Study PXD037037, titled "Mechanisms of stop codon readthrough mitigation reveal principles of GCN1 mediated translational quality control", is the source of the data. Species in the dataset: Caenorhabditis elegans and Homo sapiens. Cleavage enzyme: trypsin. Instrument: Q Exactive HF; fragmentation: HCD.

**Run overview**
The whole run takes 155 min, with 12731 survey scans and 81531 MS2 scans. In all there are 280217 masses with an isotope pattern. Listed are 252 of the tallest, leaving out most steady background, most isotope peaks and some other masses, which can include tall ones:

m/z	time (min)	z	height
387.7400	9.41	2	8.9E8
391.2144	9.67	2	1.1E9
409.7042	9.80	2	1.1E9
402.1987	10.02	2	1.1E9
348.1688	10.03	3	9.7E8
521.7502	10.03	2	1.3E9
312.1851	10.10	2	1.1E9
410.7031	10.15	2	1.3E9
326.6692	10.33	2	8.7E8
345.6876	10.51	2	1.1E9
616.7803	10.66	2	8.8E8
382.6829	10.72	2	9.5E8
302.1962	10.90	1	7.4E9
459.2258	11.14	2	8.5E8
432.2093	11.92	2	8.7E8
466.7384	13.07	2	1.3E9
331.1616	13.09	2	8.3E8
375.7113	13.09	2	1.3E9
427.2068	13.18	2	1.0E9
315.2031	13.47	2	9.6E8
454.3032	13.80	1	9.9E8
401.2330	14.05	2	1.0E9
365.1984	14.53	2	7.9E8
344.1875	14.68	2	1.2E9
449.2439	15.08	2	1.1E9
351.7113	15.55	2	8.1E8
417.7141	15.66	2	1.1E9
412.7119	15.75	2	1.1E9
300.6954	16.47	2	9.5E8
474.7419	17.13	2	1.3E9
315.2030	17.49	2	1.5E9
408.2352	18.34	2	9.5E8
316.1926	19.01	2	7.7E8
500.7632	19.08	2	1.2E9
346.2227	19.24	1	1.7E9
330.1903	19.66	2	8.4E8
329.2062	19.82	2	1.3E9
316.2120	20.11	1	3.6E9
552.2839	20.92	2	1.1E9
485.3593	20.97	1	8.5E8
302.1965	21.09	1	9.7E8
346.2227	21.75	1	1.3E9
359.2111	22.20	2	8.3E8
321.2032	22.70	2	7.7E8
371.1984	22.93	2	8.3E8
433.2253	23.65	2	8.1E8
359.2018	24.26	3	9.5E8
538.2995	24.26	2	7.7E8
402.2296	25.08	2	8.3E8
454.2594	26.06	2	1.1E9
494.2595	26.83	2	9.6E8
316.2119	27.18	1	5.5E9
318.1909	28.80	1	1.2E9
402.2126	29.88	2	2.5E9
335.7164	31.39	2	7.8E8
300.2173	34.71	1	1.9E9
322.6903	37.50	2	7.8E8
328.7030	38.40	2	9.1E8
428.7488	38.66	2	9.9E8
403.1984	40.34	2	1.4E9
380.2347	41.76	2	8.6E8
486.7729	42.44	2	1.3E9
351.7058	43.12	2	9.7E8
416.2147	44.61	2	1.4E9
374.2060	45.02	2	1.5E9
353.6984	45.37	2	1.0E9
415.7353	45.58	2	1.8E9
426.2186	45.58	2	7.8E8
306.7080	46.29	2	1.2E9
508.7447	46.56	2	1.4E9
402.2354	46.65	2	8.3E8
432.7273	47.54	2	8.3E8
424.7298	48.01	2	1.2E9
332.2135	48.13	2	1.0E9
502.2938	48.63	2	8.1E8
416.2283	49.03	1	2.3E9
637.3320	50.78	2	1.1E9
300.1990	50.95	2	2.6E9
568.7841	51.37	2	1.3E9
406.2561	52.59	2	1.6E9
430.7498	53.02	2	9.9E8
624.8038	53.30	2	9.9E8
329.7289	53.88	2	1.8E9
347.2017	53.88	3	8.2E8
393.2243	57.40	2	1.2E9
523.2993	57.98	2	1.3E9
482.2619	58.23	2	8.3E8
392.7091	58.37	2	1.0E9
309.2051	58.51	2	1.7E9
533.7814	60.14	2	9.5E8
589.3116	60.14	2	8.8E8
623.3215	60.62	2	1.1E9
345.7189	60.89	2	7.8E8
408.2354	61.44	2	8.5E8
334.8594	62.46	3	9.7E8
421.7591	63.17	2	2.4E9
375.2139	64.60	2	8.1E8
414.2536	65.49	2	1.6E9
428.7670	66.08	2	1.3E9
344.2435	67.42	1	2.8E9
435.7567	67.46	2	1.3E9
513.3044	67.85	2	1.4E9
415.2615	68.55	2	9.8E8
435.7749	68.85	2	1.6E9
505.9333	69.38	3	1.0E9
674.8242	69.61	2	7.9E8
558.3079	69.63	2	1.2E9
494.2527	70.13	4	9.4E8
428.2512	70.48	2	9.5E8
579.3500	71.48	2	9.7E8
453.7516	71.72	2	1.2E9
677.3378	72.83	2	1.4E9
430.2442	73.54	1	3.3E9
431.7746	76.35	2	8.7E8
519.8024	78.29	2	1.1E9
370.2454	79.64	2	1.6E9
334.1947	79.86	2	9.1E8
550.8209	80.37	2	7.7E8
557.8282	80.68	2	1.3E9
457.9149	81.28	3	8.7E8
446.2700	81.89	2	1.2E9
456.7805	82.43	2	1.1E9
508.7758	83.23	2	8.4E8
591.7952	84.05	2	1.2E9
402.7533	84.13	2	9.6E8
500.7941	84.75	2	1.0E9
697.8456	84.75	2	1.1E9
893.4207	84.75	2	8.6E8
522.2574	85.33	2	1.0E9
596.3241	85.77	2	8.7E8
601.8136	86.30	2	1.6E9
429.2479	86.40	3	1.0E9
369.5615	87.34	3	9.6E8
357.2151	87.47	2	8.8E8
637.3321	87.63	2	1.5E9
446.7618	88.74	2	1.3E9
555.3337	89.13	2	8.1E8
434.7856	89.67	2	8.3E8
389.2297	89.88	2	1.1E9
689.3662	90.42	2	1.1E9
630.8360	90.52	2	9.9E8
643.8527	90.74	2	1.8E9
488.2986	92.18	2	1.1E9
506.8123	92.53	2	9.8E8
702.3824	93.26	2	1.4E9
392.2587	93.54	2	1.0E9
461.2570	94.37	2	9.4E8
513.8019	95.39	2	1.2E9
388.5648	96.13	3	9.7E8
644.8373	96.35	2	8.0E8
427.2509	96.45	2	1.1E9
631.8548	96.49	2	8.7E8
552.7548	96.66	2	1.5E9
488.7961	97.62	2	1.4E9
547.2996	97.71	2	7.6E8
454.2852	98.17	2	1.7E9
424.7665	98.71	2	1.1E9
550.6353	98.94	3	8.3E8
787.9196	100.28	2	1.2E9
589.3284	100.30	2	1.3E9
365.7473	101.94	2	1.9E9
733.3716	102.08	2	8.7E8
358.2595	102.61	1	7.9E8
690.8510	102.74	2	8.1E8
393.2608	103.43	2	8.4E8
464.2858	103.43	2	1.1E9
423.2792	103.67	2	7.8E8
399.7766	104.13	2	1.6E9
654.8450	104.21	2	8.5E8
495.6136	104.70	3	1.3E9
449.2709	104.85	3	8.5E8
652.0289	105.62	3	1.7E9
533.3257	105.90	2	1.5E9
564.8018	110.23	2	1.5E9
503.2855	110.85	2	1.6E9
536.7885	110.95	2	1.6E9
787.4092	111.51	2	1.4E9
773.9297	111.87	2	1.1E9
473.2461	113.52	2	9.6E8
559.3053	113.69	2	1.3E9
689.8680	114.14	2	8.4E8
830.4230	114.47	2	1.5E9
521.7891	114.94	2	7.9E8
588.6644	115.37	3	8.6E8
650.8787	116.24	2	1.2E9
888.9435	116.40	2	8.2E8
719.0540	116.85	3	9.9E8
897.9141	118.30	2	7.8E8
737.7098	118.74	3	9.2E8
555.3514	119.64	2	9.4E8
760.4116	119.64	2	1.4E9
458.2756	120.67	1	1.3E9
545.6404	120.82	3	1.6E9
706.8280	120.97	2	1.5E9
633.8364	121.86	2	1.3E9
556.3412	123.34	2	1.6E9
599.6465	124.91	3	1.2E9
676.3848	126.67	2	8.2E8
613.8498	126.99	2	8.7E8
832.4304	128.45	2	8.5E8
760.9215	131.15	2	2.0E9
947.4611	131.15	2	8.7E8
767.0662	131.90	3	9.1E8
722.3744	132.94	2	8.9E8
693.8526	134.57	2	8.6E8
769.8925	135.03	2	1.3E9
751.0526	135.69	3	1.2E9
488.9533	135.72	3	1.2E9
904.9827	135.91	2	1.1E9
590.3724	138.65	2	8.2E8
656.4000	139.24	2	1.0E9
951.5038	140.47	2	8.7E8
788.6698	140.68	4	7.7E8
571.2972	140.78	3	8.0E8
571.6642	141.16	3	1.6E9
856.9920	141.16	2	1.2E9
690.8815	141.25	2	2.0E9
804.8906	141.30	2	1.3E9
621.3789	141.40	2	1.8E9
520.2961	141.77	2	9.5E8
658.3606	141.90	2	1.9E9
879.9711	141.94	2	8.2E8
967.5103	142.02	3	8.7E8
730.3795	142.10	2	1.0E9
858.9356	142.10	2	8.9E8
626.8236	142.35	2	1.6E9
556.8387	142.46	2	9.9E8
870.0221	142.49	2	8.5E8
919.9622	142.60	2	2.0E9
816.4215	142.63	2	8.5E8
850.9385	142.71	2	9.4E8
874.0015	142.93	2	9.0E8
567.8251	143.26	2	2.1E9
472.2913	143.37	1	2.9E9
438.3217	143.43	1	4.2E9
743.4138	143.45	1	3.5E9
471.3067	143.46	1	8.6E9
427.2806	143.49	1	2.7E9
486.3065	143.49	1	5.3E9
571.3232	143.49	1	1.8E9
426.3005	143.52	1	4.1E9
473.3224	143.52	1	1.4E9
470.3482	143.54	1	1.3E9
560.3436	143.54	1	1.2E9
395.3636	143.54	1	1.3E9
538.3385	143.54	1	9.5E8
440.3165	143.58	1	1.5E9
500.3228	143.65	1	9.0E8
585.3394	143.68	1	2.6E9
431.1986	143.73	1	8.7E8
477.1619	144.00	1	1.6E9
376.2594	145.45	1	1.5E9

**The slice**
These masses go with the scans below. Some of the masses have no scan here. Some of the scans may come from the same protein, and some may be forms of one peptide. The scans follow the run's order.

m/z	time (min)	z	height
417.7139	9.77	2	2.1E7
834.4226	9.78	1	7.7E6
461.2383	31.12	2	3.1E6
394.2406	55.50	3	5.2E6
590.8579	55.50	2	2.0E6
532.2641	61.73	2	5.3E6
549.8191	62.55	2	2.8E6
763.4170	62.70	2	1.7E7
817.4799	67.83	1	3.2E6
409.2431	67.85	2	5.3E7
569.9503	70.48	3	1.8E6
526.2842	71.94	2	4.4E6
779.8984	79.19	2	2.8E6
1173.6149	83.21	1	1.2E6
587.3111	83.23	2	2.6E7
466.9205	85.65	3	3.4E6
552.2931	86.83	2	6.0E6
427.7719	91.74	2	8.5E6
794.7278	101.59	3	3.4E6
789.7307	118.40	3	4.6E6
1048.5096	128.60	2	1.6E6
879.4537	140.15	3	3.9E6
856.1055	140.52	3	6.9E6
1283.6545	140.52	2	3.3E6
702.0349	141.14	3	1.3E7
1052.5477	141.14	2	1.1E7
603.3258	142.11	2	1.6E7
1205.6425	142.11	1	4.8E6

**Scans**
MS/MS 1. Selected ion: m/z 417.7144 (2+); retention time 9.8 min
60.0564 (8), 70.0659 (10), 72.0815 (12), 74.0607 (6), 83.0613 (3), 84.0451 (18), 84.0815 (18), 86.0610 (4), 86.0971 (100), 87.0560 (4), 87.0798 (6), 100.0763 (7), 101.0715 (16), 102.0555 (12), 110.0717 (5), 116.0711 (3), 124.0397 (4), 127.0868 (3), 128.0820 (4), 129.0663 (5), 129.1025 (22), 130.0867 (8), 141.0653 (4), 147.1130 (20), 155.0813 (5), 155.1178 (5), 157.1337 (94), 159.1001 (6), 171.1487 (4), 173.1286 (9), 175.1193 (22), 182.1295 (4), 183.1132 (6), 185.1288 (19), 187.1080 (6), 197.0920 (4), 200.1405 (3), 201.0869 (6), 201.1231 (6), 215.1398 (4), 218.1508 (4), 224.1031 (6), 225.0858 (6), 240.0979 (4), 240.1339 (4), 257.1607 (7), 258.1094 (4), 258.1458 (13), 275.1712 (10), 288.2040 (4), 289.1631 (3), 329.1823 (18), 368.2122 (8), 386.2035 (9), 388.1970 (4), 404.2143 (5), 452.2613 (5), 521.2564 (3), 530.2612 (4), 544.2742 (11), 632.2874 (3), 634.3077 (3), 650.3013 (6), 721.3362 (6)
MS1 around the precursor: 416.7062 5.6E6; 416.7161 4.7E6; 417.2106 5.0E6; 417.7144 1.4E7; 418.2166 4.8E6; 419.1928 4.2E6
Leading candidate: LSTEEQK [highly likely, 85%]
Protein: HMG box-containing protein 5 (hmg-5, Q94234) (or a close relative)
Interpreted peaks:
m/z 147.1130: y1
m/z 275.1712: y2
m/z 404.2143: y3
m/z 634.3077: y5
m/z 721.3362: y6
m/z 201.1231: b2
m/z 129.1025: y1-H2O
m/z 130.0867: y1-NH3
m/z 257.1607: y2-H2O
m/z 258.1458: y2-NH3
m/z 386.2035: y3-H2O
m/z 183.1132: b2-H2O
m/z 173.1286: a2
m/z 74.0607: imm(T)
m/z 84.0451: imm(E-H2O)
m/z 84.0815: imm(K-NH3)
m/z 86.0971: imm(L/I)
m/z 101.0715: imm(Q)
m/z 102.0555: imm(E)

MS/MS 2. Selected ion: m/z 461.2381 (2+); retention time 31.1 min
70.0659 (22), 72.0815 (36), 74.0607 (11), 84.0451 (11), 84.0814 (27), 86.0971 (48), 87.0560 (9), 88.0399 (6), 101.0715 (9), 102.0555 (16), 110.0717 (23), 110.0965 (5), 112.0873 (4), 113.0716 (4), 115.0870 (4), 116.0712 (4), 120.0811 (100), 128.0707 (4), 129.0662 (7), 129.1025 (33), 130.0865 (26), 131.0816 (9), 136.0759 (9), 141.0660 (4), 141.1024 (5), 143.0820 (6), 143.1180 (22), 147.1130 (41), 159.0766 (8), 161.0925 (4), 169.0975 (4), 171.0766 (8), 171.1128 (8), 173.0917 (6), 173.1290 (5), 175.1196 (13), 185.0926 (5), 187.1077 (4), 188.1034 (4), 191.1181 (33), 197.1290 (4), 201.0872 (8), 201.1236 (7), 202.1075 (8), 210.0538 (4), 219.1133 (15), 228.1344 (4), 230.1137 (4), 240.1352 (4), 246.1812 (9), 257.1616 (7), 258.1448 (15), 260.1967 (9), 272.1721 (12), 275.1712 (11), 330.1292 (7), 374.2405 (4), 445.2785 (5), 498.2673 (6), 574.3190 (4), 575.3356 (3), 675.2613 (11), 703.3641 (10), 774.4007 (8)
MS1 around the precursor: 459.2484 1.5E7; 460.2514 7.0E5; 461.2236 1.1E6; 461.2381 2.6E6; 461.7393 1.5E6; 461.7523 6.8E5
Leading candidate: FAEEAVQK [almost certain, 99%]
Protein: Regulator of microtubule dynamics protein 1 (rmd-3, Q17510)
Interpreted peaks:
m/z 147.1130: y1
m/z 275.1712: y2
m/z 374.2405: y3
m/z 445.2785: y4
m/z 574.3190: y5
m/z 703.3641: y6
m/z 774.4007: y7
m/z 219.1133: b2
m/z 129.1025: y1-H2O
m/z 130.0865: y1-NH3
m/z 257.1616: y2-H2O
m/z 258.1448: y2-NH3
m/z 191.1181: a2
m/z 330.1292: AEE internal
m/z 72.0815: imm(V)
m/z 84.0451: imm(E-H2O)
m/z 84.0814: imm(K-NH3)
m/z 101.0715: imm(Q)
m/z 102.0555: imm(E)
m/z 120.0811: imm(F)

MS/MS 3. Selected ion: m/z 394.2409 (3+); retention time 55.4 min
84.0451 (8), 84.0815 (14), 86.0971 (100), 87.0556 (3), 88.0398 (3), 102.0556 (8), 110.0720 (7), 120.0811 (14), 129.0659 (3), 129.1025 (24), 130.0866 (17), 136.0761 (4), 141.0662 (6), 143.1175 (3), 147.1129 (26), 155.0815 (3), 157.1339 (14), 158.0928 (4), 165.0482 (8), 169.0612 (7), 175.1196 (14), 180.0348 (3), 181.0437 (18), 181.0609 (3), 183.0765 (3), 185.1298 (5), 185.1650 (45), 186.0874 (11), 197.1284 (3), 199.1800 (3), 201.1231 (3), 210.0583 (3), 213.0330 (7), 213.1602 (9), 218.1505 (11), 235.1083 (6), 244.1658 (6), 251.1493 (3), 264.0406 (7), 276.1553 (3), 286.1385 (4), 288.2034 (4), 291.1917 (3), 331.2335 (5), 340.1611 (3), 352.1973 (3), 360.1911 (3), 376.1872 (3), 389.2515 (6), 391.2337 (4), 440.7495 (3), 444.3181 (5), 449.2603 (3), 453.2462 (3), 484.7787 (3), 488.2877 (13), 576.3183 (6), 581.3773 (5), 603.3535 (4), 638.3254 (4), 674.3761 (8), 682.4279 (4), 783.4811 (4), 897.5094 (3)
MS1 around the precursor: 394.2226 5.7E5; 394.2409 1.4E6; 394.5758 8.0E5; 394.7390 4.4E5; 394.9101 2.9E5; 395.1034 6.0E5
Leading candidate: VIANTTHLLAK [almost certain, 99%]
Protein: Tetratricopeptide SHNi-TPR domain-containing protein (nasp-2, O17687)
Interpreted peaks:
m/z 147.1129: y1
m/z 218.1505: y2
m/z 331.2335: y3
m/z 444.3181: y4
m/z 581.3773: y5
m/z 291.1917: y5^2
m/z 682.4279: y6
m/z 783.4811: y7
m/z 897.5094: y8
m/z 449.2603: y8^2
m/z 484.7787: y9^2
m/z 213.1602: b2
m/z 129.1025: y1-H2O
m/z 130.0866: y1-NH3
m/z 201.1231: y2-NH3
m/z 440.7495: y8-NH3^2
m/z 360.1911: b7-H2O^2
m/z 185.1650: a2
m/z 157.1339: IA-CO internal
m/z 158.0928: AN-CO internal
m/z 185.1298: IA internal
m/z 186.0874: AN internal
m/z 251.1493: HL internal
m/z 340.1611: TTH internal
m/z 352.1973: THL internal
m/z 453.2462: TTHL internal
m/z 84.0815: imm(K-NH3)
m/z 86.0971: imm(L/I)
m/z 87.0556: imm(N)
m/z 110.0720: imm(H)

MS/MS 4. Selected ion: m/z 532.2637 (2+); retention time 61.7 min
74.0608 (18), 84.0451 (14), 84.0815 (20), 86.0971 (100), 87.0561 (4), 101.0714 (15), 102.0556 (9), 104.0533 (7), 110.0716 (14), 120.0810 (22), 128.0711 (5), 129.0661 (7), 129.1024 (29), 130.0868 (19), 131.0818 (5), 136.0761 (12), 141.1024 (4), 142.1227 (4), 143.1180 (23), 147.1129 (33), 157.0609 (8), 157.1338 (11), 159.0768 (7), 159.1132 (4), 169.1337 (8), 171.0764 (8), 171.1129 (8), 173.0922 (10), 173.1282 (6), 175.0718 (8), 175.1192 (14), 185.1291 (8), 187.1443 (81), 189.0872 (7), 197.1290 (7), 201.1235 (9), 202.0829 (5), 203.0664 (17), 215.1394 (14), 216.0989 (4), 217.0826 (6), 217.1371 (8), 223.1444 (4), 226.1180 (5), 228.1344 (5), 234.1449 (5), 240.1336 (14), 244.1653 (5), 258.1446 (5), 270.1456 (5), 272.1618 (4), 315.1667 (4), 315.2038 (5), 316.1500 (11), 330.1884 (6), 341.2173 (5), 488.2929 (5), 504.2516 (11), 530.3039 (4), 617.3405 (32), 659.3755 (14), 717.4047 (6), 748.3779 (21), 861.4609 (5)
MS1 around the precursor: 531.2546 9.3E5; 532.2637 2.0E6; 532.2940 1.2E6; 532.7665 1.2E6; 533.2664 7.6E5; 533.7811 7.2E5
Leading candidate: SDLMSNQRI [highly likely, 95%]
Protein: Actin-depolymerizing factor 1, isoforms a/b (F53E2.2, Q07750) (or a close relative)
Interpreted peaks:
m/z 530.3039: y4
m/z 617.3405: y5
m/z 748.3779: y6
m/z 861.4609: y7
m/z 203.0664: b2
m/z 316.1500: b3
m/z 175.0718: a2
m/z 84.0451: imm(Q-NH3)
m/z 86.0971: imm(L/I)
m/z 87.0561: imm(N)
m/z 101.0714: imm(Q)
m/z 104.0533: imm(M)

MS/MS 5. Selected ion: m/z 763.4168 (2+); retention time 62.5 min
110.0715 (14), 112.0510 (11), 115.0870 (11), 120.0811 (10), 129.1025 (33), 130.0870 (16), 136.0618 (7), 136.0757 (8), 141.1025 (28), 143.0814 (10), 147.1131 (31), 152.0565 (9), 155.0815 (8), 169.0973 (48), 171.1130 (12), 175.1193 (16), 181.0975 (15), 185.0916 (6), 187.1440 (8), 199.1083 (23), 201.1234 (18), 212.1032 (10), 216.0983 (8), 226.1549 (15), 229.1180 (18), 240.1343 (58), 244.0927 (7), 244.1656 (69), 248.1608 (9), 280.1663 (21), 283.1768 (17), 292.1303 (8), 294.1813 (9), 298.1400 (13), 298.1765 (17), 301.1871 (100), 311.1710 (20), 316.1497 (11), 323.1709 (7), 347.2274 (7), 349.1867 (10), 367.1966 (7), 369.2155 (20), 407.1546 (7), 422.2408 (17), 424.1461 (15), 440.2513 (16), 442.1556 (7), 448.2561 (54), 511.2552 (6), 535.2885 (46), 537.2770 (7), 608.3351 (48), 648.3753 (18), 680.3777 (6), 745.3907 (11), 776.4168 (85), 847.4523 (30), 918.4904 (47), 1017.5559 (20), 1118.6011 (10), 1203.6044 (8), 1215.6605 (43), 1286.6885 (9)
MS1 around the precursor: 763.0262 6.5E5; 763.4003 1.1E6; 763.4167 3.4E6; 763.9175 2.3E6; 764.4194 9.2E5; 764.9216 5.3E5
Leading candidate: AAPAPTVAAPASSSVTK [almost certain, 99%]
Protein: CUE domain-containing protein (CELE_Y71F9AL.9, Q9N4I3)
Interpreted peaks:
m/z 147.1131: y1
m/z 248.1608: y2
m/z 347.2274: y3
m/z 776.4168: y8
m/z 1017.5559: y11
m/z 1118.6011: y12
m/z 1215.6605: y13
m/z 1286.6885: y14
m/z 143.0814: b2
m/z 240.1343: b3
m/z 311.1710: b4
m/z 608.3351: b7
m/z 847.4523: b10
m/z 918.4904: b11
m/z 129.1025: y1-H2O
m/z 130.0870: y1-NH3
m/z 115.0870: a2
m/z 283.1768: a4
m/z 280.1663: PTV-H2O internal
m/z 298.1765: PTV internal
m/z 367.1966: PAPT internal
m/z 369.2155: APTV internal
m/z 440.2513: PTVAA internal

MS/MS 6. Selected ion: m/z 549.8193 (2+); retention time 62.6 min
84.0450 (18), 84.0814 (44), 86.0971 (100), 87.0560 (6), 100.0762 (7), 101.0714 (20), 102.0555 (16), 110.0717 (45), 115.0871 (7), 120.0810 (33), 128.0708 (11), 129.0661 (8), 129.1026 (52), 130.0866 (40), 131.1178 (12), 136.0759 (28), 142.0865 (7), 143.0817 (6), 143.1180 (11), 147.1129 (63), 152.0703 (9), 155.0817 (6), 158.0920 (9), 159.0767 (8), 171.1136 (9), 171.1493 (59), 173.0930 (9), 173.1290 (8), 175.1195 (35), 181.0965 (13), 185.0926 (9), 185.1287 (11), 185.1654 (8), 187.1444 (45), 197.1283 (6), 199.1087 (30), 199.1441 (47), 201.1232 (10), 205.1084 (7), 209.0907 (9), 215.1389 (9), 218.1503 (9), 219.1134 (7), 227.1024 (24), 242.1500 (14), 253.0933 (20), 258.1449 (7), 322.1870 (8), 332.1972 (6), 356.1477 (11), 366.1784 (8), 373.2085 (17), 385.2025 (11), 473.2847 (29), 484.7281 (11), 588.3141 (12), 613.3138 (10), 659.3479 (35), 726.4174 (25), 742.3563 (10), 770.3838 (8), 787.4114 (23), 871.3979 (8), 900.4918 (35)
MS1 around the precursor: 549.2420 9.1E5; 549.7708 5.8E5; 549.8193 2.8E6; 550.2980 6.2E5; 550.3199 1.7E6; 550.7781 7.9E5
Leading candidate: VVLQADGQIR [almost certain, 99%]
Protein: glutamate synthase (NADH) (CELE_W07E11.1, G5EF05)
Interpreted peaks:
m/z 175.1195: y1
m/z 473.2847: y4
m/z 588.3141: y5
m/z 659.3479: y6
m/z 787.4114: y7
m/z 900.4918: y8
m/z 199.1441: b2
m/z 158.0920: y1-NH3
m/z 770.3838: y7-NH3
m/z 385.2025: y7-H2O^2
m/z 171.1493: a2
m/z 84.0450: imm(Q-NH3)
m/z 86.0971: imm(L/I)
m/z 101.0714: imm(Q)

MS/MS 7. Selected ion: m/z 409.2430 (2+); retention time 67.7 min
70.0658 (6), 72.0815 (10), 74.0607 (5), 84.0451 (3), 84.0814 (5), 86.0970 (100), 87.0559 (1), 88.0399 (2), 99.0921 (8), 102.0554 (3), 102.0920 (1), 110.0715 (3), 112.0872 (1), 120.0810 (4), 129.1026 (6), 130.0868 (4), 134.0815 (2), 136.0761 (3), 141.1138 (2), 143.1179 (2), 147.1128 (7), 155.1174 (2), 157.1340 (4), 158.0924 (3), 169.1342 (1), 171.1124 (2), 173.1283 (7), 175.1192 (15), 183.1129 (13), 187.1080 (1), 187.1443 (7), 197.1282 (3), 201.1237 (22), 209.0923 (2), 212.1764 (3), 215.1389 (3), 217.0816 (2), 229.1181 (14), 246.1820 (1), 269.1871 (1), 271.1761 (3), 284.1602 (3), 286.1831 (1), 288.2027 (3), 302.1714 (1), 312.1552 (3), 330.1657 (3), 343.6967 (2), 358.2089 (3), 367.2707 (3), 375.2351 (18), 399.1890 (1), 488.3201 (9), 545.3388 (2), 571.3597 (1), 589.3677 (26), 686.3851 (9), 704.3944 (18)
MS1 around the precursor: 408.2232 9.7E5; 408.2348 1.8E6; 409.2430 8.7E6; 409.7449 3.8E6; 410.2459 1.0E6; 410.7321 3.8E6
Leading candidate: LDTLSIR [highly likely, 95%]
Protein: Probable small nuclear ribonucleoprotein Sm D1 (snr-3, Q10013)
Interpreted peaks:
m/z 175.1192: y1
m/z 288.2027: y2
m/z 375.2351: y3
m/z 488.3201: y4
m/z 589.3677: y5
m/z 704.3944: y6
m/z 229.1181: b2
m/z 330.1657: b3
m/z 158.0924: y1-NH3
m/z 271.1761: y2-NH3
m/z 358.2089: y3-NH3
m/z 571.3597: y5-H2O
m/z 286.1831: y5-H2O^2
m/z 686.3851: y6-H2O
m/z 343.6967: y6-H2O^2
m/z 312.1552: b3-H2O
m/z 201.1237: a2
m/z 302.1714: a3
m/z 187.1443: TL-CO internal
m/z 197.1282: TL-H2O internal
m/z 215.1389: TL internal
m/z 217.0816: DT internal
m/z 74.0607: imm(T)
m/z 86.0970: imm(L/I)
m/z 88.0399: imm(D)
m/z 112.0872: imm(R-NH3)

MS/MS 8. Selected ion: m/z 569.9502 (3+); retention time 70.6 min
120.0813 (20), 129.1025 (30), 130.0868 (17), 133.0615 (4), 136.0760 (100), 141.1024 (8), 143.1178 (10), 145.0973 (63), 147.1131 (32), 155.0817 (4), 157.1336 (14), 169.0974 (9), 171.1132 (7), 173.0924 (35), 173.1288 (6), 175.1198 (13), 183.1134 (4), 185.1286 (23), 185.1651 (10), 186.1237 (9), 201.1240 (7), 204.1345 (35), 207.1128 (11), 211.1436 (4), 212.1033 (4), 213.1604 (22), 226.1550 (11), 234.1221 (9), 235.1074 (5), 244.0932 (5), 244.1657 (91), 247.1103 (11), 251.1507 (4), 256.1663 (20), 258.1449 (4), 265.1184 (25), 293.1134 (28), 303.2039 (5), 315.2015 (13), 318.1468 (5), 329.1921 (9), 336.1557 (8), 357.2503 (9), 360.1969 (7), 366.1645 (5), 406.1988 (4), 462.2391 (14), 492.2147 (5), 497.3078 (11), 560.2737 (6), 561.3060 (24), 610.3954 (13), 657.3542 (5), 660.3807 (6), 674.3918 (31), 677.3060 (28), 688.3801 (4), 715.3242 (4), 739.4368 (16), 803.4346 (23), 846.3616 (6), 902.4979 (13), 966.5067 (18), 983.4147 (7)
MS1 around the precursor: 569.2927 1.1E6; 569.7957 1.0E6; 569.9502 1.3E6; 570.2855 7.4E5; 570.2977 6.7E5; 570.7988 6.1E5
Leading candidate: none found

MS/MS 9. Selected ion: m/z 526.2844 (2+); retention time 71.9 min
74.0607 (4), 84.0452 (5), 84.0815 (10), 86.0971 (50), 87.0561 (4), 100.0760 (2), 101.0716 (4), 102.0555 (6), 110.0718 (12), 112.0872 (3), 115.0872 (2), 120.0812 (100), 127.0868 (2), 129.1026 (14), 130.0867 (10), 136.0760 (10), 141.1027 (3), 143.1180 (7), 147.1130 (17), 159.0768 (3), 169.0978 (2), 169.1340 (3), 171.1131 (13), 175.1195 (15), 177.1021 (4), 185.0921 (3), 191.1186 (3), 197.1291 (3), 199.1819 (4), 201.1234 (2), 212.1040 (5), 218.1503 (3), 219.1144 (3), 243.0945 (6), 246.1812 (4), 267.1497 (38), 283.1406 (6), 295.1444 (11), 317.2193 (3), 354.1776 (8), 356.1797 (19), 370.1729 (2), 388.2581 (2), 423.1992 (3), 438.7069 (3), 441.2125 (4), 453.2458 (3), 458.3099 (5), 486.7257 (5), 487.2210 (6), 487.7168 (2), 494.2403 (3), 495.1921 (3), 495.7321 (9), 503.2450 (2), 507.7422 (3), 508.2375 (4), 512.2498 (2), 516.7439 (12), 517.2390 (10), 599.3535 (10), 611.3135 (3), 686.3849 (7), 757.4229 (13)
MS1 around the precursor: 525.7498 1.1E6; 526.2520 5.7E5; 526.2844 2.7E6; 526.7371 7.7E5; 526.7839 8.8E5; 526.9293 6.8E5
Leading candidate: FFASPNAAVK [almost certain, 99%]
Protein: Neuroglian (sax-7, Q53U87)
Interpreted peaks:
m/z 147.1130: y1
m/z 246.1812: y2
m/z 317.2193: y3
m/z 388.2581: y4
m/z 599.3535: y6
m/z 686.3849: y7
m/z 757.4229: y8
m/z 295.1444: b2
m/z 129.1026: y1-H2O
m/z 130.0867: y1-NH3
m/z 267.1497: a2
m/z 283.1406: PNA internal
m/z 354.1776: PNAA internal
m/z 370.1729: ASPN internal
m/z 453.2458: PNAAV internal
m/z 84.0815: imm(K-NH3)
m/z 87.0561: imm(N)
m/z 120.0812: imm(F)

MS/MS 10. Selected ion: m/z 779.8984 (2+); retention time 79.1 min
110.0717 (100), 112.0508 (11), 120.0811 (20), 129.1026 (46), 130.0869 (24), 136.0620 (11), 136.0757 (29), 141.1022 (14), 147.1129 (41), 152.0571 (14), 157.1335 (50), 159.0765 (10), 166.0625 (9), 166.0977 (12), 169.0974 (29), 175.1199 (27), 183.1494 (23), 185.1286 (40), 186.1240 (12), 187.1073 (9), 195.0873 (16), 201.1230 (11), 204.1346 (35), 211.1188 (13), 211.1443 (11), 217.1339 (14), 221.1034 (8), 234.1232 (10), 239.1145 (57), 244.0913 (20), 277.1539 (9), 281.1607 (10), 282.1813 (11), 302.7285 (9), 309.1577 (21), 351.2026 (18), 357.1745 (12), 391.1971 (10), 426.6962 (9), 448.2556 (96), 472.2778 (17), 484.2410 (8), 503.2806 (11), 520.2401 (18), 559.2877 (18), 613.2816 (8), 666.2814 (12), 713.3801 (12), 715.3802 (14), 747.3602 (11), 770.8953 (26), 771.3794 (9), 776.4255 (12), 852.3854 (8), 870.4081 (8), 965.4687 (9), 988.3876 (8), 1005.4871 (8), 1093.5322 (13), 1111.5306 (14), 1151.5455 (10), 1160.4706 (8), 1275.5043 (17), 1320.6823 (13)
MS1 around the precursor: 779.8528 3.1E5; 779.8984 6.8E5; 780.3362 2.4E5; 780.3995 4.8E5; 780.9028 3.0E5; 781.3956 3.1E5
Leading candidate: HTTGDATVSLQPFGK [almost certain, 99%]
Protein: Neuroglian (sax-7, Q53U87)
Interpreted peaks:
m/z 147.1129: y1
m/z 204.1346: y2
m/z 351.2026: y3
m/z 448.2556: y4
m/z 776.4255: y7
m/z 1320.6823: y13
m/z 239.1145: b2
m/z 1111.5306: b11
m/z 129.1026: y1-H2O
m/z 130.0869: y1-NH3
m/z 186.1240: y2-H2O
m/z 187.1073: y2-NH3
m/z 559.2877: y5-NH3
m/z 221.1034: b2-H2O
m/z 666.2814: b7-H2O
m/z 852.3854: b9-H2O
m/z 426.6962: b9-H2O^2
m/z 965.4687: b10-H2O
m/z 1093.5322: b11-H2O
m/z 211.1188: a2
m/z 770.8953: p-H2O^2
m/z 771.3794: p-NH3^2
m/z 159.0765: TG internal
m/z 201.1230: TV internal
m/z 244.0913: GDA internal
m/z 110.0717: imm(H)
m/z 120.0811: imm(F)

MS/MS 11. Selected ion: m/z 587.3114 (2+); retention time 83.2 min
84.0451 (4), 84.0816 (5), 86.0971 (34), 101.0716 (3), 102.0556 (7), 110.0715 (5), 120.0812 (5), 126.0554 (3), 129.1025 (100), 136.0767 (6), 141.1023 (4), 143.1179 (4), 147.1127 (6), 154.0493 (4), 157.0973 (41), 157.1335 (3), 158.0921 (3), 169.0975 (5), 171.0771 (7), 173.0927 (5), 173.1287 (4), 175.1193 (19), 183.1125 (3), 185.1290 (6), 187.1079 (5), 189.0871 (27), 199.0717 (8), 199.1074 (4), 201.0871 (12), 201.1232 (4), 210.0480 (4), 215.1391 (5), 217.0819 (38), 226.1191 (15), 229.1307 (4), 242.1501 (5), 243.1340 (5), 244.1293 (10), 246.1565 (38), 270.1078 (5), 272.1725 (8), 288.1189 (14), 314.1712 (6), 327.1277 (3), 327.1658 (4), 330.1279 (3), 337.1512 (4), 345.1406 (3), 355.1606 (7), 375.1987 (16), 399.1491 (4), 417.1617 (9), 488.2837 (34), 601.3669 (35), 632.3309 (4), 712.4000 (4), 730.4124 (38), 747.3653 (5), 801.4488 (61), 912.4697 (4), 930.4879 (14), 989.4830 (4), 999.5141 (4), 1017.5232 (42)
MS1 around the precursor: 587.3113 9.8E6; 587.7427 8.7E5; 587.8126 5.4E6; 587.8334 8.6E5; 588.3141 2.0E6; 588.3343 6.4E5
Leading candidate: GVSEAEILEAR [almost certain, 99%]
Protein: Peroxisomal membrane protein PEX14 (prx-14, Q93930)
Interpreted peaks:
m/z 175.1193: y1
m/z 246.1565: y2
m/z 375.1987: y3
m/z 488.2837: y4
m/z 601.3669: y5
m/z 730.4124: y6
m/z 801.4488: y7
m/z 930.4879: y8
m/z 1017.5232: y9
m/z 157.0973: b2
m/z 244.1293: b3
m/z 158.0921: y1-NH3
m/z 229.1307: y2-NH3
m/z 712.4000: y6-H2O
m/z 226.1191: b3-H2O
m/z 355.1606: b4-H2O
m/z 129.1025: a2
m/z 169.0975: VS-H2O internal
m/z 173.0927: EA-CO internal
m/z 187.1079: VS internal
m/z 189.0871: SE-CO internal
m/z 199.0717: SE-H2O internal
m/z 201.0871: EA internal
m/z 215.1391: EI-CO internal
m/z 217.0819: SE internal
m/z 243.1340: EI internal
m/z 270.1078: SEA-H2O internal
m/z 288.1189: SEA internal
m/z 314.1712: AEI internal
m/z 330.1279: EAE internal
m/z 417.1617: SEAE internal
m/z 84.0451: imm(E-H2O)
m/z 86.0971: imm(L/I)
m/z 102.0556: imm(E)

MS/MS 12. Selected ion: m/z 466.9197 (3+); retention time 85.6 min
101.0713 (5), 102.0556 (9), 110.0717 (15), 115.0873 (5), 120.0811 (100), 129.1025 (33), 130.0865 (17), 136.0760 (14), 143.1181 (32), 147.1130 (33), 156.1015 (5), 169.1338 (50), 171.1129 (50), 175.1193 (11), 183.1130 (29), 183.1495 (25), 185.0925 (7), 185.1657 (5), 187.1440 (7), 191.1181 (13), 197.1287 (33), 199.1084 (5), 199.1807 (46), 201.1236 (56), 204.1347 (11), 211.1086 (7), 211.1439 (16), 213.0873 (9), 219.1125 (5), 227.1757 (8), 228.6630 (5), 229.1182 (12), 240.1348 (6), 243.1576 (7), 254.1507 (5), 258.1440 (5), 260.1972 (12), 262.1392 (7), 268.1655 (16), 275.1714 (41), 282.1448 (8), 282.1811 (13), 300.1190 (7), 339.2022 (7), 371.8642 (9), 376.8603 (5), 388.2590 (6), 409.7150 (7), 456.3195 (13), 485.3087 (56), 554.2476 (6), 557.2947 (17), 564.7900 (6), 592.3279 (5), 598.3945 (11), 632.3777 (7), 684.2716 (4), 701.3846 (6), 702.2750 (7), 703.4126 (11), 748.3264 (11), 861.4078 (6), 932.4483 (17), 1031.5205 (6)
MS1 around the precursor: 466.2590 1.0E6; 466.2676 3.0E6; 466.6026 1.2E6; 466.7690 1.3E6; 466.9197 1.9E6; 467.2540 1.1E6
Leading candidate: VAVPVALGHYEDK at M+1 [almost certain, 99%]
Protein: Mesocentin (dig-1, Q09165)
Interpreted peaks:
m/z 147.1130: y1
m/z 262.1392: y2
m/z 554.2476: y4
m/z 748.3264: y6
m/z 861.4078: y7
m/z 932.4483: y8
m/z 1031.5205: y9
m/z 564.7900: y10^2
m/z 376.8603: y10^3
m/z 171.1129: b2
m/z 129.1025: y1-H2O
m/z 130.0865: y1-NH3
m/z 143.1181: a2
m/z 268.1655: AVP internal
m/z 102.0556: imm(E)
m/z 110.0717: imm(H)
m/z 136.0760: imm(Y)

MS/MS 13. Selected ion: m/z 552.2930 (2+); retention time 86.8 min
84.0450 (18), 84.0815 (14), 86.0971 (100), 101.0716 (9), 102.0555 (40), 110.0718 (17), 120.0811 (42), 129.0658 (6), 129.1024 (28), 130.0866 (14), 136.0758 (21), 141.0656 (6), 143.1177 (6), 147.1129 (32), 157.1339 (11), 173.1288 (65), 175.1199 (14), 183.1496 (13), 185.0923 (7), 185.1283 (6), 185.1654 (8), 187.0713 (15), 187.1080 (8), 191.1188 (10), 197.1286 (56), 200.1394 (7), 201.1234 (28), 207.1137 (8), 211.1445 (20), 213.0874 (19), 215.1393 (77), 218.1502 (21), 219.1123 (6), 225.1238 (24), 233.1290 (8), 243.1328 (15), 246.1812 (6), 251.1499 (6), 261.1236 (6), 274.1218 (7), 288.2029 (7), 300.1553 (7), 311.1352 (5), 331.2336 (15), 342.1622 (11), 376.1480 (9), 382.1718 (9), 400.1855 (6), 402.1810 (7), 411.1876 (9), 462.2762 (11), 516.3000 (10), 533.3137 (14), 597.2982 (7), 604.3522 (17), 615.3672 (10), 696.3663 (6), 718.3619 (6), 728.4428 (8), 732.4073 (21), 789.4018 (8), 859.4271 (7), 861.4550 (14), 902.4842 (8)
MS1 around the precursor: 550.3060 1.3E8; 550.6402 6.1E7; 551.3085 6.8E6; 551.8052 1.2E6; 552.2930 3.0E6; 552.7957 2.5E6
Leading candidate: ELEGAAAMLAK [almost certain, 99%]
Protein: Tetratricopeptide SHNi-TPR domain-containing protein (nasp-2, O17687)
Interpreted peaks:
m/z 147.1129: y1
m/z 218.1502: y2
m/z 331.2336: y3
m/z 462.2762: y4
m/z 533.3137: y5
m/z 604.3522: y6
m/z 732.4073: y8
m/z 861.4550: y9
m/z 243.1328: b2
m/z 129.1024: y1-H2O
m/z 130.0866: y1-NH3
m/z 200.1394: y2-H2O
m/z 201.1234: y2-NH3
m/z 225.1238: b2-H2O
m/z 411.1876: b4-H2O
m/z 102.0555: a1
m/z 215.1393: a2
m/z 101.0716: GA-CO internal
m/z 129.0658: GA internal
m/z 157.1339: LA-CO internal
m/z 185.1283: LA internal
m/z 187.0713: EG internal
m/z 274.1218: AAM internal
m/z 300.1553: LEG internal
m/z 84.0450: imm(E-H2O)
m/z 84.0815: imm(K-NH3)
m/z 86.0971: imm(L/I)

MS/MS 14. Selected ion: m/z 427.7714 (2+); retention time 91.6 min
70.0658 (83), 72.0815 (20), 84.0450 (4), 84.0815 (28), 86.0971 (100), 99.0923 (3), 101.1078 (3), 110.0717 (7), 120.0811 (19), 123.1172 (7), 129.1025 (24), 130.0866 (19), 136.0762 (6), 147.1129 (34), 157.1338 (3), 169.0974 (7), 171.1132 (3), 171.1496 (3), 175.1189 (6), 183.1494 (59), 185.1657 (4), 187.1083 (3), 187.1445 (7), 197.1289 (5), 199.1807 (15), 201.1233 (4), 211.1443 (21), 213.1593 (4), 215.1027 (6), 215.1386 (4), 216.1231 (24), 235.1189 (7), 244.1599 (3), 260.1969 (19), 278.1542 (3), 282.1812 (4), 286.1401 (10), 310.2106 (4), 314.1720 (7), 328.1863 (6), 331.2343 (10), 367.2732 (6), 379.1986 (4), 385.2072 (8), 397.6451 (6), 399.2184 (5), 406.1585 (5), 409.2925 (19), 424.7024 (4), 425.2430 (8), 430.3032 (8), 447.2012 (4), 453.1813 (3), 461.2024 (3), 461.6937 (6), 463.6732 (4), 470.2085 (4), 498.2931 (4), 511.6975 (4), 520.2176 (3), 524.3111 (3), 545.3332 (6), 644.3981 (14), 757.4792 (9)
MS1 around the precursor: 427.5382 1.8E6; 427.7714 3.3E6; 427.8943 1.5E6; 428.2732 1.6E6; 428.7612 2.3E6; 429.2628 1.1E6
Leading candidate: IVPDVALK [highly likely, 85%]
Protein: Glutathione-independent glyoxalase DJR-1.2 (djr-1.2, O16228)
Interpreted peaks:
m/z 147.1129: y1
m/z 260.1969: y2
m/z 331.2343: y3
m/z 430.3032: y4
m/z 545.3332: y5
m/z 213.1593: b2
m/z 310.2106: b3
m/z 425.2430: b4
m/z 524.3111: b5
m/z 129.1025: y1-H2O
m/z 130.0866: y1-NH3
m/z 185.1657: a2
m/z 171.1132: VA internal
m/z 187.1083: DV-CO internal
m/z 197.1289: VP internal
m/z 215.1027: DV internal
m/z 286.1401: DVA internal
m/z 70.0658: imm(P)
m/z 72.0815: imm(V)
m/z 84.0815: imm(K-NH3)
m/z 86.0971: imm(L/I)
m/z 101.1078: imm(K)

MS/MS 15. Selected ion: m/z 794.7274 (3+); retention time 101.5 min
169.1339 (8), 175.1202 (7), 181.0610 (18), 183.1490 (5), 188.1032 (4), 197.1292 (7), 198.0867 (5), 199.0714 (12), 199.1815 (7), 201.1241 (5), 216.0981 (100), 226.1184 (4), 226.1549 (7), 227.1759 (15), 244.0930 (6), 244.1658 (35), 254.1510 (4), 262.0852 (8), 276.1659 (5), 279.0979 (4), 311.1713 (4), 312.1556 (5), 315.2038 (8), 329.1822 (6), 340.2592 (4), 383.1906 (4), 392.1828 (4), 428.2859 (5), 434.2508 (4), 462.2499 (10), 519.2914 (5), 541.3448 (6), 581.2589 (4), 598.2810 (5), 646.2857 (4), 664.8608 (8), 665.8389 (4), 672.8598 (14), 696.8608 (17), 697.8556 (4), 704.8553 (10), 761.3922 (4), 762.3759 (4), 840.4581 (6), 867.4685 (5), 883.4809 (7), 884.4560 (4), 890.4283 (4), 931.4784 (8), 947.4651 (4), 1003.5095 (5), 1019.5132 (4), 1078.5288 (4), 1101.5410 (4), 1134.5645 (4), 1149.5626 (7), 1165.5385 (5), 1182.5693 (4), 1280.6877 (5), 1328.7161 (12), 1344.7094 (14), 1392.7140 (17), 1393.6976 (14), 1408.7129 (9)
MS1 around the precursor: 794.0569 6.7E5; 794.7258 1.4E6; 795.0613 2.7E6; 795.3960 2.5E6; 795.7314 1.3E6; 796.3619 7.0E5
Leading candidate: SQIGTENM(ox)IPIGGHPQM(ox)MIAPK [about even, 45%] / SQIGTENM(ox)IPIGGHPQMM(ox)IAPK [about even, 45%]
Too few site-determining ions to place the modification firmly.
Protein: Peroxisomal membrane protein PEX14 (prx-14, Q93930)
Interpreted peaks for the leading candidate:
m/z 244.1658: y2
m/z 315.2038: y3
m/z 428.2859: y4
m/z 931.4784: y8
m/z 1182.5693: y11
m/z 1392.7140: y13
m/z 696.8608: y13^2
m/z 216.0981: b2
m/z 329.1822: b3
m/z 226.1549: y2-H2O
m/z 1328.7161: y13-CH4SO
m/z 664.8608: y13-CH4SO^2
m/z 198.0867: b2-H2O
m/z 199.0714: b2-NH3
m/z 311.1713: b3-H2O
m/z 312.1556: b3-NH3
m/z 598.2810: b6-H2O
m/z 188.1032: a2
m/z 226.1184: PQ internal
m/z 244.0930: EN internal
m/z 262.0852: NM(ox) internal
m/z 462.2499: PIGGH internal

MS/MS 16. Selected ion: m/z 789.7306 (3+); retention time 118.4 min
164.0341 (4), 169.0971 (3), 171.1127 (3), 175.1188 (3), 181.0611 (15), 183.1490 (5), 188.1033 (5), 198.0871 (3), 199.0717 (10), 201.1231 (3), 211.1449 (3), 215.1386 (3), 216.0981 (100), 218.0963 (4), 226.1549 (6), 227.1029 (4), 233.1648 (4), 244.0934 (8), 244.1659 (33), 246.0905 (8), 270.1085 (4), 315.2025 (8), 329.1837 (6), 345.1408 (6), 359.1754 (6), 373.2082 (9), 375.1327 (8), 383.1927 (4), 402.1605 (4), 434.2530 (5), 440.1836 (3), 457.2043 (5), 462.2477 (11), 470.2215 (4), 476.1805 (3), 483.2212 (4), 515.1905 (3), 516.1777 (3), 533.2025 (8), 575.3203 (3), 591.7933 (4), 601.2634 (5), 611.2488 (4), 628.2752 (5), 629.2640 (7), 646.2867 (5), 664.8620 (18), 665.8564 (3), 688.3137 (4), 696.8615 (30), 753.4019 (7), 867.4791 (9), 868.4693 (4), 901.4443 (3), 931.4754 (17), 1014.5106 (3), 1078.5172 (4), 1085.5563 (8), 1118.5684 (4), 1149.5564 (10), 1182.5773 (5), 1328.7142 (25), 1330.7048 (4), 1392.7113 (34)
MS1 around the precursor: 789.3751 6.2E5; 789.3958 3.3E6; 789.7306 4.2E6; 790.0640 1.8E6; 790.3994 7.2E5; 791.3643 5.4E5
Leading candidate: SQIGTENMIPIGGHPQMM(ox)IAPK at M+1 [more likely than not, 80%] / SQIGTENMIPIGGHPQM(ox)MIAPK at M+1 [less likely, 10%]
Too few site-determining ions to place the modification firmly.
Protein: Peroxisomal membrane protein PEX14 (prx-14, Q93930)
Interpreted peaks for the leading candidate:
m/z 244.1659: y2
m/z 315.2025: y3
m/z 575.3203: y5
m/z 931.4754: y8
m/z 1182.5773: y11
m/z 591.7933: y11^2
m/z 1392.7113: y13
m/z 696.8615: y13^2
m/z 753.4019: y14^2
m/z 216.0981: b2
m/z 329.1837: b3
m/z 226.1549: y2-H2O
m/z 867.4791: y8-CH4SO
m/z 1328.7142: y13-CH4SO
m/z 664.8620: y13-CH4SO^2
m/z 198.0871: b2-H2O
m/z 199.0717: b2-NH3
m/z 470.2215: b5-NH3
m/z 188.1033: a2
m/z 169.0971: AP internal
m/z 171.1127: IG internal
m/z 183.1490: IP-CO internal
m/z 211.1449: IP internal
m/z 218.0963: NM-CO internal
m/z 244.0934: EN internal
m/z 246.0905: NM internal
m/z 345.1408: TEN internal
m/z 359.1754: NMI internal
m/z 375.1327: ENM internal
m/z 402.1605: GTEN internal
m/z 462.2477: PIGGH internal
m/z 476.1805: TENM internal
m/z 688.3137: PQMM(ox)IA internal

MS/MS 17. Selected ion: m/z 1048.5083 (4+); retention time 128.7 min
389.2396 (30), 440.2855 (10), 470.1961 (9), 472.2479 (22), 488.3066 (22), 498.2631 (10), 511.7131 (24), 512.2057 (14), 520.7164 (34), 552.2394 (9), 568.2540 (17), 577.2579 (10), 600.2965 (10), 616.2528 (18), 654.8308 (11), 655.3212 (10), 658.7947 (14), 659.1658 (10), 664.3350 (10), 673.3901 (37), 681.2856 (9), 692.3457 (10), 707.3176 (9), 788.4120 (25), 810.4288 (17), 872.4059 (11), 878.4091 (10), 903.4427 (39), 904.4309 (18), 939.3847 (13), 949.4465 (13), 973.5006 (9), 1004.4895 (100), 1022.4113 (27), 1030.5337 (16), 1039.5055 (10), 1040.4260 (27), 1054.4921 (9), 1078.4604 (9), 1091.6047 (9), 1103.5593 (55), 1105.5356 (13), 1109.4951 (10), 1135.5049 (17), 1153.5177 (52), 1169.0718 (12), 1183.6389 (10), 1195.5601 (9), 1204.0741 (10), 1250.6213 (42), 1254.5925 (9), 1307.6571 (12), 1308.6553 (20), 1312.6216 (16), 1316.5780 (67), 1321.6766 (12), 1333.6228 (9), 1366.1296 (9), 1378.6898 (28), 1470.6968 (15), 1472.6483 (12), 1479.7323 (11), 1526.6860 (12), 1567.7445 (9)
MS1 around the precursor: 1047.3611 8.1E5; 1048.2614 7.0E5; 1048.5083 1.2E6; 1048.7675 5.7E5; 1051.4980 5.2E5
Leading candidate: THPTDESGNTIYPITKPDGTPLATDSTGAFVTDDGQVIEK at M+2 [almost certain, 99%]
Protein: Mesocentin (dig-1, Q09165)
Interpreted peaks:
m/z 389.2396: y3
m/z 488.3066: y4
m/z 673.3901: y6
m/z 788.4120: y7
m/z 903.4427: y8
m/z 1004.4895: y9
m/z 1103.5593: y10
m/z 1250.6213: y11
m/z 1321.6766: y12
m/z 1378.6898: y13
m/z 1479.7323: y14
m/z 1169.0718: y23^2
m/z 552.2394: b5
m/z 681.2856: b6
m/z 939.3847: b9
m/z 470.1961: b9^2
m/z 1040.4260: b10
m/z 520.7164: b10^2
m/z 1153.5177: b11
m/z 577.2579: b11^2
m/z 1316.5780: b12
m/z 658.7947: b12^2
m/z 707.3176: b13^2
m/z 1526.6860: b14
m/z 1204.0741: b23^2
m/z 1254.5925: b24^2
m/z 1022.4113: b10-H2O
m/z 511.7131: b10-H2O^2
m/z 512.2057: b10-NH3^2
m/z 1135.5049: b11-H2O
m/z 568.2540: b11-H2O^2
m/z 1054.4921: b20-H2O^2
m/z 1195.5601: b23-NH3^2
m/z 440.2855: PITK internal

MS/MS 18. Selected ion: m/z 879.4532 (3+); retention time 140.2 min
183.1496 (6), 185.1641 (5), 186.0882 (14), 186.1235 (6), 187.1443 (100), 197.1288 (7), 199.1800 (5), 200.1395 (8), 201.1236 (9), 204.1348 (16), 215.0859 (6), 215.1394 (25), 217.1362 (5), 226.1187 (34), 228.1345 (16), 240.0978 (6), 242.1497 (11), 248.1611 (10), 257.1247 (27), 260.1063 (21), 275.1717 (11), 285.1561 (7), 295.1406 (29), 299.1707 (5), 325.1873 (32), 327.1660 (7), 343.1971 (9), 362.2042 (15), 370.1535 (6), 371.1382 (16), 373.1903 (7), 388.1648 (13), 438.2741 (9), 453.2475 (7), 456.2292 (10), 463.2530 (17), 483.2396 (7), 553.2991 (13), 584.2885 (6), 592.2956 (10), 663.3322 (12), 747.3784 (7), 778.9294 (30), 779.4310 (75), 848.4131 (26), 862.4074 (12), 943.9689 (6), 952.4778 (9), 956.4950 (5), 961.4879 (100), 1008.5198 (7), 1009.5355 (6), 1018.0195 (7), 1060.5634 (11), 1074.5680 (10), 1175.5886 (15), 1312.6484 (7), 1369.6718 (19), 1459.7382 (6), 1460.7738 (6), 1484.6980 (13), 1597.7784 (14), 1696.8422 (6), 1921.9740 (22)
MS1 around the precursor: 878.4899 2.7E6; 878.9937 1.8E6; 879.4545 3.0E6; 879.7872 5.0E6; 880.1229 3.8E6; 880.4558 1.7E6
Leading candidate: TIQGAMIPQVLDGHDVLGQAETSAGK [almost certain, 99%]
Protein: DEAD-box ATP-dependent RNA helicase rde-12 (rde-12, P90897)
Interpreted peaks:
m/z 204.1348: y2
m/z 275.1717: y3
m/z 362.2042: y4
m/z 463.2530: y5
m/z 592.2956: y6
m/z 663.3322: y7
m/z 848.4131: y9
m/z 961.4879: y10
m/z 1060.5634: y11
m/z 1175.5886: y12
m/z 1312.6484: y13
m/z 1369.6718: y14
m/z 1484.6980: y15
m/z 1597.7784: y16
m/z 1696.8422: y17
m/z 1921.9740: y19
m/z 1018.0195: y20^2
m/z 215.1394: b2
m/z 343.1971: b3
m/z 186.1235: y2-H2O
m/z 952.4778: y19-H2O^2
m/z 197.1288: b2-H2O
m/z 325.1873: b3-H2O
m/z 453.2475: b5-H2O
m/z 584.2885: b6-H2O
m/z 187.1443: a2
m/z 186.0882: QG internal
m/z 200.1395: QV-CO internal
m/z 226.1187: PQ internal
m/z 228.1345: QV internal
m/z 242.1497: IQ internal
m/z 257.1247: QGA internal
m/z 260.1063: GAM internal
m/z 299.1707: IQG internal
m/z 373.1903: GAMI internal
m/z 388.1648: QGAM internal
m/z 438.2741: IPQV internal
m/z 553.2991: PQVLD internal

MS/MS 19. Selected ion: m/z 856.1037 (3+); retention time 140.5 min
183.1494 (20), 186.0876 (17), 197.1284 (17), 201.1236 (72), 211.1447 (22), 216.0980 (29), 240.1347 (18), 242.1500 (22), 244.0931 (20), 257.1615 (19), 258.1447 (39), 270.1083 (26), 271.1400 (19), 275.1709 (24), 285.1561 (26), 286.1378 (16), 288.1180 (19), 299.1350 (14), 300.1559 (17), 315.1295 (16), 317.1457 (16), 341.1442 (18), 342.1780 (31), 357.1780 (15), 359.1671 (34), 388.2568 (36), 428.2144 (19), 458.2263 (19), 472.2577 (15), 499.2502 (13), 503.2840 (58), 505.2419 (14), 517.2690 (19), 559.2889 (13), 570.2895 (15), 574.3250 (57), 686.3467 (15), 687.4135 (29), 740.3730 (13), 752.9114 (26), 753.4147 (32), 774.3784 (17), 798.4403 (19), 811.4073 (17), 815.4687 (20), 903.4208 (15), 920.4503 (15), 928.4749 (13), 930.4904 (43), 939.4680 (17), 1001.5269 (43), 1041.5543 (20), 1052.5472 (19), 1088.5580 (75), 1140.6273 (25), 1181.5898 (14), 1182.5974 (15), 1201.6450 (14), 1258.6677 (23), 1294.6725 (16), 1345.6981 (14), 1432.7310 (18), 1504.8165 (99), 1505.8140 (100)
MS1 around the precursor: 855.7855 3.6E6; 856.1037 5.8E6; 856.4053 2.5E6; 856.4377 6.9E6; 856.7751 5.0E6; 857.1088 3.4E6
Leading candidate: TVTNTAGFQLTSSGLSADQLADLQK [almost certain, 99%]
Protein: CUE domain-containing protein (CELE_Y71F9AL.9, Q9N4I3)
Interpreted peaks:
m/z 275.1709: y2
m/z 388.2568: y3
m/z 503.2840: y4
m/z 574.3250: y5
m/z 815.4687: y7
m/z 930.4904: y8
m/z 1001.5269: y9
m/z 1088.5580: y10
m/z 1201.6450: y11
m/z 1258.6677: y12
m/z 1345.6981: y13
m/z 1432.7310: y14
m/z 201.1236: b2
m/z 517.2690: b5
m/z 920.4503: b9
m/z 257.1615: y2-H2O
m/z 258.1447: y2-NH3
m/z 798.4403: y7-NH3
m/z 499.2502: b5-H2O
m/z 570.2895: b6-H2O
m/z 774.3784: b8-H2O
m/z 903.4208: b9-NH3
m/z 216.0980: TN internal
m/z 242.1500: QL internal
m/z 244.0931: DQ internal
m/z 299.1350: TNT-H2O internal
m/z 315.1295: ADQ internal
m/z 317.1457: TNT internal
m/z 357.1780: DQL internal
m/z 428.2144: ADQL internal
Probably co-isolated: LGESAIVIELPEGEVR, 2+, precursor 855.97. Ions: b3 300.1559, b5 458.2263, y6 686.3467, y8 928.4749, y9 1041.5543, y10 1140.6273

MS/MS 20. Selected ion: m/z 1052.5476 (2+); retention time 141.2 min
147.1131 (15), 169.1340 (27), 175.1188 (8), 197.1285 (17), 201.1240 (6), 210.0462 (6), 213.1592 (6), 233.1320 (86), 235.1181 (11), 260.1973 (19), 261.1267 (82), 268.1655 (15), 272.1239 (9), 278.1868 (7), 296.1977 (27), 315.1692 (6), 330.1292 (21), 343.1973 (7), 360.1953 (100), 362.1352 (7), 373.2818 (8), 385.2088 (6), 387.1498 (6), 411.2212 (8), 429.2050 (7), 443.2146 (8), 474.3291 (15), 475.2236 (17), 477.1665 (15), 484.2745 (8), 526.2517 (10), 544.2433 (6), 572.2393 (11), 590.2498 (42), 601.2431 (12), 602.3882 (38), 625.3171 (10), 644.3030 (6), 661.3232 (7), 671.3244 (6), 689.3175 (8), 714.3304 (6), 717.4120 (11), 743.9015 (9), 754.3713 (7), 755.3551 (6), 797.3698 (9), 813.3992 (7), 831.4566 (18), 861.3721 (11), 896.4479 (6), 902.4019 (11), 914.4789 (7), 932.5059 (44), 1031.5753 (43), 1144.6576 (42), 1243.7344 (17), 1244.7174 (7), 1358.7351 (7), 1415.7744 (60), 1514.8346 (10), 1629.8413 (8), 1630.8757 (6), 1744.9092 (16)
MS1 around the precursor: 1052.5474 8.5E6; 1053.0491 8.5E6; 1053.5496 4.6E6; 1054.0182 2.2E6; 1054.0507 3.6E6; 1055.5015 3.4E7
Leading candidate: M(ox)LVDDVGDVIVTNDGATILK [almost certain, 99%]
Protein: T-complex protein 1 subunit alpha (cct-1, P41988)
Interpreted peaks:
m/z 147.1131: y1
m/z 260.1973: y2
m/z 373.2818: y3
m/z 474.3291: y4
m/z 602.3882: y6
m/z 717.4120: y7
m/z 831.4566: y8
m/z 932.5059: y9
m/z 1031.5753: y10
m/z 1144.6576: y11
m/z 1243.7344: y12
m/z 1415.7744: y14
m/z 1514.8346: y15
m/z 1744.9092: y17
m/z 261.1267: b2
m/z 360.1953: b3
m/z 475.2236: b4
m/z 590.2498: b5
m/z 689.3175: b6
m/z 861.3721: b8
m/z 197.1285: b2-CH4SO
m/z 296.1977: b3-CH4SO
m/z 411.2212: b4-CH4SO
m/z 526.2517: b5-CH4SO
m/z 572.2393: b5-H2O
m/z 625.3171: b6-CH4SO
m/z 797.3698: b8-CH4SO
m/z 233.1320: a2
m/z 661.3232: a6
m/z 201.1240: VT internal
m/z 213.1592: LV internal
m/z 272.1239: DVG internal
m/z 315.1692: VTN internal
m/z 330.1292: VDD internal
m/z 343.1973: GATI internal
m/z 385.2088: GDVI internal
m/z 387.1498: DDVG internal
m/z 443.2146: LVDD internal

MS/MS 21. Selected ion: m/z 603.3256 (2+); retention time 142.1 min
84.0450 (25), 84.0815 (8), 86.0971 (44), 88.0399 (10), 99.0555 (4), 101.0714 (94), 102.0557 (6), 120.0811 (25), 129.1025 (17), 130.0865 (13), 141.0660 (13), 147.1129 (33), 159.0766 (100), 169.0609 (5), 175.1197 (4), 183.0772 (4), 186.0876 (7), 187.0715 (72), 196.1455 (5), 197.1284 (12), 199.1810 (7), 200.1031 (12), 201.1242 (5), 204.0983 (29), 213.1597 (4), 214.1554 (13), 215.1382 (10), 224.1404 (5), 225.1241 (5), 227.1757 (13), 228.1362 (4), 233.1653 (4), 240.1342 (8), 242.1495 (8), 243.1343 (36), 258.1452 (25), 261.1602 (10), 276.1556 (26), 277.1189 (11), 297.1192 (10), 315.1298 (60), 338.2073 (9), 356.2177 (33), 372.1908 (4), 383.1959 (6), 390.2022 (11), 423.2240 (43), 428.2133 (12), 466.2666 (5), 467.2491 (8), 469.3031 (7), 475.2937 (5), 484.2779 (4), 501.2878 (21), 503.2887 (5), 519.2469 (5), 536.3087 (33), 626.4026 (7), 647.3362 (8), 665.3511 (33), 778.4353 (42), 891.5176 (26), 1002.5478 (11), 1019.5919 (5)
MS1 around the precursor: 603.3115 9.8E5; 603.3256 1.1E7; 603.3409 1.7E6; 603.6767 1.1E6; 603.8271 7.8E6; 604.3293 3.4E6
Leading candidate: DAQLLELFEK [almost certain, 99%]
Protein: Glucose-6-phosphate isomerase (gpi-1, Q7K707)
Interpreted peaks:
m/z 147.1129: y1
m/z 276.1556: y2
m/z 423.2240: y3
m/z 536.3087: y4
m/z 665.3511: y5
m/z 778.4353: y6
m/z 891.5176: y7
m/z 187.0715: b2
m/z 315.1298: b3
m/z 428.2133: b4
m/z 129.1025: y1-H2O
m/z 130.0865: y1-NH3
m/z 258.1452: y2-H2O
m/z 647.3362: y5-H2O
m/z 1002.5478: y8-NH3
m/z 501.2878: y8-H2O^2
m/z 169.0609: b2-H2O
m/z 297.1192: b3-H2O
m/z 88.0399: a1
m/z 159.0766: a2
m/z 199.1810: LL-CO internal
m/z 200.1031: AQ internal
m/z 214.1554: QL-CO internal
m/z 215.1382: LE-CO internal
m/z 225.1241: LE-H2O internal
m/z 227.1757: LL internal
m/z 233.1653: LF-CO internal
m/z 242.1495: QL internal
m/z 243.1343: LE internal
m/z 261.1602: LF internal
m/z 277.1189: FE internal
m/z 338.2073: LLE-H2O internal
m/z 356.2177: LLE internal
m/z 372.1908: ELF-H2O internal
m/z 390.2022: ELF internal
m/z 469.3031: LLEL internal
m/z 484.2779: QLLE internal
m/z 503.2887: LELF internal
m/z 519.2469: ELFE internal
m/z 84.0450: imm(E-H2O)
m/z 84.0815: imm(K-NH3)
m/z 86.0971: imm(L/I)
m/z 101.0714: imm(Q)
m/z 102.0557: imm(E)
m/z 120.0811: imm(F)

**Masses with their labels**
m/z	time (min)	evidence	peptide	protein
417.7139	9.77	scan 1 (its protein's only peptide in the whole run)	LSTEEQK	hmg-5 (or a close relative) (rests on one peptide)
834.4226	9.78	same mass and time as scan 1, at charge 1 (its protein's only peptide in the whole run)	LSTEEQK	hmg-5 (or a close relative) (rests on one peptide)
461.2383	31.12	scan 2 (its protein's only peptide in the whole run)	FAEEAVQK	rmd-3 (rests on one peptide)
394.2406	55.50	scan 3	VIANTTHLLAK	nasp-2
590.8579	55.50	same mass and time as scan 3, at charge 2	VIANTTHLLAK	nasp-2
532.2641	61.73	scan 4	SDLMSNQRI	F53E2.2 (or a close relative)
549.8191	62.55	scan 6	VVLQADGQIR	glutamate synthase (NADH) (G5EF05)
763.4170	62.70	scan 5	AAPAPTVAAPASSSVTK	CUE domain-containing protein (Q9N4I3)
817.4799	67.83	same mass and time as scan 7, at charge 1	LDTLSIR	snr-3
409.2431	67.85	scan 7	LDTLSIR	snr-3
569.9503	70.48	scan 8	not assigned	-
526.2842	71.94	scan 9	FFASPNAAVK	sax-7
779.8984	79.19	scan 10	HTTGDATVSLQPFGK	sax-7
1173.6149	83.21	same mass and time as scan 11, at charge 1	GVSEAEILEAR	prx-14
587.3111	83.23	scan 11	GVSEAEILEAR	prx-14
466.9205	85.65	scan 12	VAVPVALGHYEDK at M+1	dig-1
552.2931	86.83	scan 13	ELEGAAAMLAK	nasp-2
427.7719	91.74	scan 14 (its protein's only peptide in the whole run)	IVPDVALK	djr-1.2 (rests on one peptide)
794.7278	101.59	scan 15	SQIGTENM(ox)IPIGGHPQM(ox)MIAPK (site uncertain)	prx-14
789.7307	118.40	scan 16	SQIGTENMIPIGGHPQMM(ox)IAPK at M+1 (site uncertain)	prx-14
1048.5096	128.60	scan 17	THPTDESGNTIYPITKPDGTPLATDSTGAFVTDDGQVIEK at M+2	dig-1
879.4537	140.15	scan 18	TIQGAMIPQVLDGHDVLGQAETSAGK	rde-12
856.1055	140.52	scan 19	TVTNTAGFQLTSSGLSADQLADLQK	CUE domain-containing protein (Q9N4I3)
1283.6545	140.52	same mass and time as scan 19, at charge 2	TVTNTAGFQLTSSGLSADQLADLQK	CUE domain-containing protein (Q9N4I3)
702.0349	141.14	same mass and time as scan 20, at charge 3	M(ox)LVDDVGDVIVTNDGATILK	cct-1
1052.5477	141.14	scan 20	M(ox)LVDDVGDVIVTNDGATILK	cct-1
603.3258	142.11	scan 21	DAQLLELFEK	gpi-1
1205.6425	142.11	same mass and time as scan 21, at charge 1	DAQLLELFEK	gpi-1

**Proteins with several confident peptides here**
- Scans 3 and 13: 2 peptides of Tetratricopeptide SHNi-TPR domain-containing protein (nasp-2, O17687). These scans cover residues 419-429 and 511-521 of its 582 residues.
- Scans 5 and 19: 2 peptides of CUE domain-containing protein (CELE_Y71F9AL.9, Q9N4I3). These scans cover residues 98-114 and 235-259 of its 314 residues.
- Scans 9 and 10: 2 peptides of Neuroglian (sax-7, Q53U87). These scans cover residues 469-478 and 708-722 of its 1331 residues.
- Scans 11, 15 and 16: 2 peptides of Peroxisomal membrane protein PEX14 (prx-14, Q93930). These scans cover residues 42-52 and 62-83 of its 258 residues.
- Scans 12 and 17: 2 peptides of Mesocentin (dig-1, Q09165). These scans cover residues 7405-7444 and 12428-12440 of its 13100 residues.